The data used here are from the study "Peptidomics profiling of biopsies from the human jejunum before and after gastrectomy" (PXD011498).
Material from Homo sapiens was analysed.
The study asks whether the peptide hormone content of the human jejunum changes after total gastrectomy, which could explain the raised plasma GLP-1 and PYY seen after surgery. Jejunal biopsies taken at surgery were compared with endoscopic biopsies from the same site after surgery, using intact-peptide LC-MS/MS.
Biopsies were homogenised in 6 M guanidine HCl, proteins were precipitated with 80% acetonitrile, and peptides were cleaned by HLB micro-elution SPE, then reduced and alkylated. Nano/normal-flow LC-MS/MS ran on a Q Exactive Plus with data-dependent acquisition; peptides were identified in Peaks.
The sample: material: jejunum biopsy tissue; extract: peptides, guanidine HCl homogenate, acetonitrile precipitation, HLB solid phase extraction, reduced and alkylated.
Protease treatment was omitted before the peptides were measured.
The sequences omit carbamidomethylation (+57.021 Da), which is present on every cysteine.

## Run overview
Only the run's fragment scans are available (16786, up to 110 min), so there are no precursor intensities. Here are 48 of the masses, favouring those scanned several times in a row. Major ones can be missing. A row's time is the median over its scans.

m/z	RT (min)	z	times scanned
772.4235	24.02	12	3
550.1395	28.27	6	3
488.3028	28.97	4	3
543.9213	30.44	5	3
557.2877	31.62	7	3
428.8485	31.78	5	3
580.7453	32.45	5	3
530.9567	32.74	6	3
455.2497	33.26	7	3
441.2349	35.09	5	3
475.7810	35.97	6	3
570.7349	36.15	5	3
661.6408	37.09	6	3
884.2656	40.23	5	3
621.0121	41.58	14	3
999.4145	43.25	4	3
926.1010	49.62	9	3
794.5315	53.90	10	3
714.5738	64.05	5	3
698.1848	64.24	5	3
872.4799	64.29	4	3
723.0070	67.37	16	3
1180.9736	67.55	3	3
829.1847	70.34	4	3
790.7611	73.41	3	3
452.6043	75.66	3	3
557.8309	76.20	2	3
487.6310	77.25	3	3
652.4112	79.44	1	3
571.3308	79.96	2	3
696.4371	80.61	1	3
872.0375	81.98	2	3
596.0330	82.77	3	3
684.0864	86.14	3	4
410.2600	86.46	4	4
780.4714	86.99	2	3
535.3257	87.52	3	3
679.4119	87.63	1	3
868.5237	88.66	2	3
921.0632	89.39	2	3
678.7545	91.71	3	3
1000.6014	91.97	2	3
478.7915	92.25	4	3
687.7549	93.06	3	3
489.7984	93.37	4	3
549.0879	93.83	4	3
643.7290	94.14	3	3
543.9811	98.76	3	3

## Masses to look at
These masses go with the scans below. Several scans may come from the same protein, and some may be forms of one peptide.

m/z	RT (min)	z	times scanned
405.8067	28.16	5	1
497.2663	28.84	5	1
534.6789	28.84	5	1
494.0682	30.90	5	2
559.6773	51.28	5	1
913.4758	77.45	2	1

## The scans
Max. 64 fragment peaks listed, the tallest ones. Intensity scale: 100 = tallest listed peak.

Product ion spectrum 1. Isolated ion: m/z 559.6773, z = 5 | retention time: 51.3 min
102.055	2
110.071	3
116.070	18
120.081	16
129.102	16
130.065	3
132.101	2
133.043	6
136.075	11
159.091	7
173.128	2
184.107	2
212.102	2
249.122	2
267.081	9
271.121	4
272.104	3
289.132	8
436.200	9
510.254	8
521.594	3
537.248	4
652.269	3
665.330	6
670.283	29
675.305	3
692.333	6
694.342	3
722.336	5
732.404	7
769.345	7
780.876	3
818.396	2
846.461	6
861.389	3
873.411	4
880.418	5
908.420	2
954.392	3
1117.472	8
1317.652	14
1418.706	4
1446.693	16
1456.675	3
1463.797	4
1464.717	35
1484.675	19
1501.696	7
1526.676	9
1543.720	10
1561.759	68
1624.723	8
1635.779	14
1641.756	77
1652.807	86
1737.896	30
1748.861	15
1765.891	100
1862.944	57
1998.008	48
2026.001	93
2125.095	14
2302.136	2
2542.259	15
Assignment: FLRWKDYNCNVRLPYVCKFTD (90%)
Source protein: Regenerating islet-derived protein 3-alpha (REG3A, Q06141)
Peaks accounted for: 120.081 = imm F | 133.043 = imm C(cam) | 136.075 = imm Y | 159.091 = imm W | 249.122 = FT internal | 289.132 = CK internal | 436.200 = CKF internal | 510.254 = y4 | 537.248 = CKFT internal | 652.269 = y5-H2O | 670.283 = y5 | 769.345 = y6 | 818.396 = b12-NH3^2+ | 846.461 = b6 | 1635.779 = b12-NH3 | 1652.807 = b12 | 1737.896 = a13 | 1748.861 = b13-NH3 | 1765.891 = b13 | 1862.944 = b14 | 1998.008 = a15 | 2026.001 = b15 | 2125.095 = b16 | 2542.259 = b19-H2O

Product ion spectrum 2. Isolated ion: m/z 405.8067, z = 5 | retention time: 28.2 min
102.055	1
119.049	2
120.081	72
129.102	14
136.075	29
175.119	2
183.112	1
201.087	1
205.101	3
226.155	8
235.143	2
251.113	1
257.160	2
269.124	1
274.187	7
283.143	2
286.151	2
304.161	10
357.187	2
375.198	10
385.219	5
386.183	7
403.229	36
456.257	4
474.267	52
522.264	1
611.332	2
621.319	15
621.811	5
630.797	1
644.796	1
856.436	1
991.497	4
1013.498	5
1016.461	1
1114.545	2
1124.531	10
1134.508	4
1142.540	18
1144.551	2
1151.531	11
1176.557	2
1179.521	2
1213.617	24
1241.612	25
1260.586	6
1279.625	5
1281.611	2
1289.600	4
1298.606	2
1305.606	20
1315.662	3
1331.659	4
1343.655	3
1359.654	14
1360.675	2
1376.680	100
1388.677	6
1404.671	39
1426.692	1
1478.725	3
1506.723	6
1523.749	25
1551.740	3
Assignment: PKCPKCNKEVYFAERV (95%)
Source protein: Cysteine-rich protein 1 (CRIP1, P50238)
Peaks accounted for: 102.055 = imm E | 120.081 = imm F | 136.075 = imm Y | 201.087 = AE internal | 226.155 = b2 | 257.160 = y2-NH3 | 274.187 = y2 | 286.151 = ER internal | 357.187 = AER internal | 385.219 = y3-H2O | 386.183 = b3 | 403.229 = y3 | 456.257 = y4-H2O | 474.267 = y4 | 611.332 = b5 | 1013.498 = b8 | 1114.545 = a9 | 1124.531 = b9-H2O | 1142.540 = b9 | 1213.617 = a10 | 1241.612 = b10 | 1376.680 = a11 | 1404.671 = b11 | 1523.749 = a12 | 1551.740 = b12

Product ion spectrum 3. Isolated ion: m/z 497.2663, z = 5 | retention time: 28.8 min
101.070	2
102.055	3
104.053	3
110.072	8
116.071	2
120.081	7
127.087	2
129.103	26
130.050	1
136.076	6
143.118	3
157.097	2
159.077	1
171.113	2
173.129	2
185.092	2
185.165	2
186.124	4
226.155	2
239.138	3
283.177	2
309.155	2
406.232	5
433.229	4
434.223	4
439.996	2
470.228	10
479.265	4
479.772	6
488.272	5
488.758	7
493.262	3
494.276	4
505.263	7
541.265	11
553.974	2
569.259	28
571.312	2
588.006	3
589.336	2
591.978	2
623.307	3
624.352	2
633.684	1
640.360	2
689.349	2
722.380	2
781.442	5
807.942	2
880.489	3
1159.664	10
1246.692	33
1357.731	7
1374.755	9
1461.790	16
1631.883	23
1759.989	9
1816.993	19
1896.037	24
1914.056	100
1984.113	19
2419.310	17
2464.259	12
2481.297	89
Assignment: GRM[Oxidation]HAPGKGLSQSALPYRRSVPT (90%)
Source protein: Small ribosomal subunit protein uS15 (RPS13, P62277)
Peaks accounted for: 101.070 = imm Q | 102.055 = y1-H2O | 104.053 = imm M | 110.072 = imm H | 136.076 = imm Y | 143.118 = GL-CO internal | 159.077 = SA internal | 171.113 = GL internal | 186.124 = GK internal | 283.177 = PGK internal | 434.223 = b4-CH4SO | 479.265 = y8-H2O^2+ | 488.272 = y8^2+ | 505.263 = b5-CH4SO | 541.265 = a5 | 569.259 = b5 | 689.349 = b14-NH3^2+ | 722.380 = y13-H2O^2+ | 807.942 = y15-NH3^2+ | 880.489 = y16^2+ | 1159.664 = y10 | 1246.692 = y11 | 1357.731 = y12-NH3 | 1374.755 = y12 | 1461.790 = y13 | 1631.883 = y15 | 1759.989 = y16 | 1816.993 = y17 | 1896.037 = y18-H2O | 1914.056 = y18

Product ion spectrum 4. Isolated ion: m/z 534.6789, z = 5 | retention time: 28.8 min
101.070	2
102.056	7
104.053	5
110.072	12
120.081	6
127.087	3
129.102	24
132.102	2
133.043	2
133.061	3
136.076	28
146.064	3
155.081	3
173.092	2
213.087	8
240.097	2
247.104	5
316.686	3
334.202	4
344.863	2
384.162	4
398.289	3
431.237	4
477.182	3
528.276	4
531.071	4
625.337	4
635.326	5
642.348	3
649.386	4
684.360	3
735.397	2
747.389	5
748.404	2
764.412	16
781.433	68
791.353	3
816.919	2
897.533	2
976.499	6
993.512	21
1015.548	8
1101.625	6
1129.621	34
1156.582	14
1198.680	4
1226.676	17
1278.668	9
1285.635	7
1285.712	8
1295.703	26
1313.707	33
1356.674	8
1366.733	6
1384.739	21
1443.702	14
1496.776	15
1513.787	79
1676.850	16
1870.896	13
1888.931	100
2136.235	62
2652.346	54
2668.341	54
Assignment: ASERRRLYPPSAEYPDLRKHNN (99%)
Source protein: Creatine kinase U-type, mitochondrial (CKMT1A, P12532)
Peaks accounted for: 102.056 = imm E | 110.072 = imm H | 133.061 = y1 | 136.076 = imm Y | 213.087 = PD internal | 247.104 = y2 | 344.863 = b8^3+ | 384.162 = y3 | 398.289 = LRK internal | 531.071 = parent-H2O^5+ | 684.360 = b12-NH3^2+ | 764.412 = y6-NH3 | 976.499 = y8-NH3 | 993.512 = y8 | 1015.548 = b8-NH3 | 1101.625 = a9 | 1129.621 = b9 | 1156.582 = y9 | 1198.680 = a10 | 1226.676 = b10 | 1285.635 = y10 | 1285.712 = a11 | 1295.703 = b11-H2O | 1313.707 = b11 | 1356.674 = y11 | 1366.733 = b12-H2O | 1384.739 = b12 | 1443.702 = y12 | 1496.776 = b13-NH3 | 1513.787 = b13 | 1676.850 = b14 | 1888.931 = b16

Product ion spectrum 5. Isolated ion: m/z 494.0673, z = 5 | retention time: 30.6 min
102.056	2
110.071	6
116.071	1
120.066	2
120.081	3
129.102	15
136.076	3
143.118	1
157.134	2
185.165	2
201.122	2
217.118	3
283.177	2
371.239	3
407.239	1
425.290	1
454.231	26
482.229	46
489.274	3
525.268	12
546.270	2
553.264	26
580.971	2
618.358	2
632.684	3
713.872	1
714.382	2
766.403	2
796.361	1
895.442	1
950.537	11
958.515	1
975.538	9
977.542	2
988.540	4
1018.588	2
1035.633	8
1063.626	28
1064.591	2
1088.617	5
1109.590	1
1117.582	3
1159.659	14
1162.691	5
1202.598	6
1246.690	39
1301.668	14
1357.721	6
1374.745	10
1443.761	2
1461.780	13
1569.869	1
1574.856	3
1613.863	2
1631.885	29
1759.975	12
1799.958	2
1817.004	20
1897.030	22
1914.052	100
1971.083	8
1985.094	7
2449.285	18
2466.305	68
Compared with scan 3, the neutral mass is about 15.99 Da lighter. Shared peaks include scan 3's y10, y11, y12, y13, y15, y16, y17 and y18. Moved by the same mass: scan 3's b5 to 553.264.
Assignment: GRMHAPGKGLSQSALPYRRSVPT (98%)
Source protein: Small ribosomal subunit protein uS15 (RPS13, P62277)
Peaks accounted for: 102.056 = y1-H2O | 110.071 = imm H | 120.066 = y1 | 136.076 = imm Y | 201.122 = LS internal | 217.118 = y2 | 283.177 = PGK internal | 454.231 = a4 | 482.229 = b4 | 525.268 = a5 | 553.264 = b5 | 958.515 = y8-NH3 | 975.538 = y8 | 1088.617 = y9 | 1159.659 = y10 | 1246.690 = y11 | 1357.721 = y12-NH3 | 1374.745 = y12 | 1443.761 = y13-H2O | 1461.780 = y13 | 1574.856 = y14 | 1613.863 = y15-H2O | 1631.885 = y15 | 1759.975 = y16 | 1799.958 = y17-NH3 | 1817.004 = y17 | 1897.030 = y18-NH3 | 1914.052 = y18 | 1985.094 = y19 | 2466.305 = parent

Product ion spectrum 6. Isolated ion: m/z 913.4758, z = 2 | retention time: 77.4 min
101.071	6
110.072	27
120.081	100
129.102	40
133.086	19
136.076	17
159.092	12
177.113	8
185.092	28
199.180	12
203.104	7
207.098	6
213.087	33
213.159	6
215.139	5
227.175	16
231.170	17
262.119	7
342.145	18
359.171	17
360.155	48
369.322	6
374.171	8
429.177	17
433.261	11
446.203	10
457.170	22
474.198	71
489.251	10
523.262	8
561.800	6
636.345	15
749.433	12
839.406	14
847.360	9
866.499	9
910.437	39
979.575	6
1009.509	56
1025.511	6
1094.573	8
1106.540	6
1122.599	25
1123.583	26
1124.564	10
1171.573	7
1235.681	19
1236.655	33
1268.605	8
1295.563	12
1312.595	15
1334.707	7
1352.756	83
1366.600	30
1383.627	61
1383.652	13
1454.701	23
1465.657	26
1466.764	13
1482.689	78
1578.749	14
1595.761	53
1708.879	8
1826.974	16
Assignment: DPFNPFELTNHAVLLV (99%)
Source protein: Dipeptidyl peptidase 1 (CTSC, P53634)
Peaks accounted for: 110.072 = imm H | 120.081 = imm F | 185.092 = a2 | 199.180 = LL-CO internal | 213.087 = b2 | 213.159 = y2-H2O | 215.139 = LT internal | 227.175 = LL internal | 231.170 = y2 | 262.119 = FN internal | 342.145 = b3-H2O | 359.171 = PFN internal | 360.155 = b3 | 374.171 = PFE internal | 446.203 = a4 | 457.170 = b4-NH3 | 474.198 = b4 | 847.360 = b7 | 866.499 = y8 | 1295.563 = b11-NH3 | 1312.595 = b11 | 1352.756 = y12 | 1366.600 = b12-NH3 | 1383.627 = b12 | 1454.701 = a13 | 1465.657 = b13-NH3 | 1482.689 = b13 | 1578.749 = b14-NH3 | 1708.879 = b15

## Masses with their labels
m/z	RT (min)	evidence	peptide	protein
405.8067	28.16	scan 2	PKCPKCNKEVYFAERV	CRIP1
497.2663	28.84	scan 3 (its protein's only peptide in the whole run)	GRM[Oxidation]HAPGKGLSQSALPYRRSVPT	RPS13 (rests on one peptide)
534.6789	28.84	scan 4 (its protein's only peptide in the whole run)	ASERRRLYPPSAEYPDLRKHNN	CKMT1A (rests on one peptide)
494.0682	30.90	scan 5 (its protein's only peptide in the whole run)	GRMHAPGKGLSQSALPYRRSVPT	RPS13 (rests on one peptide)
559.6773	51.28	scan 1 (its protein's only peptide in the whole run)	FLRWKDYNCNVRLPYVCKFTD	REG3A (rests on one peptide)
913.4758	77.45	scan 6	DPFNPFELTNHAVLLV	CTSC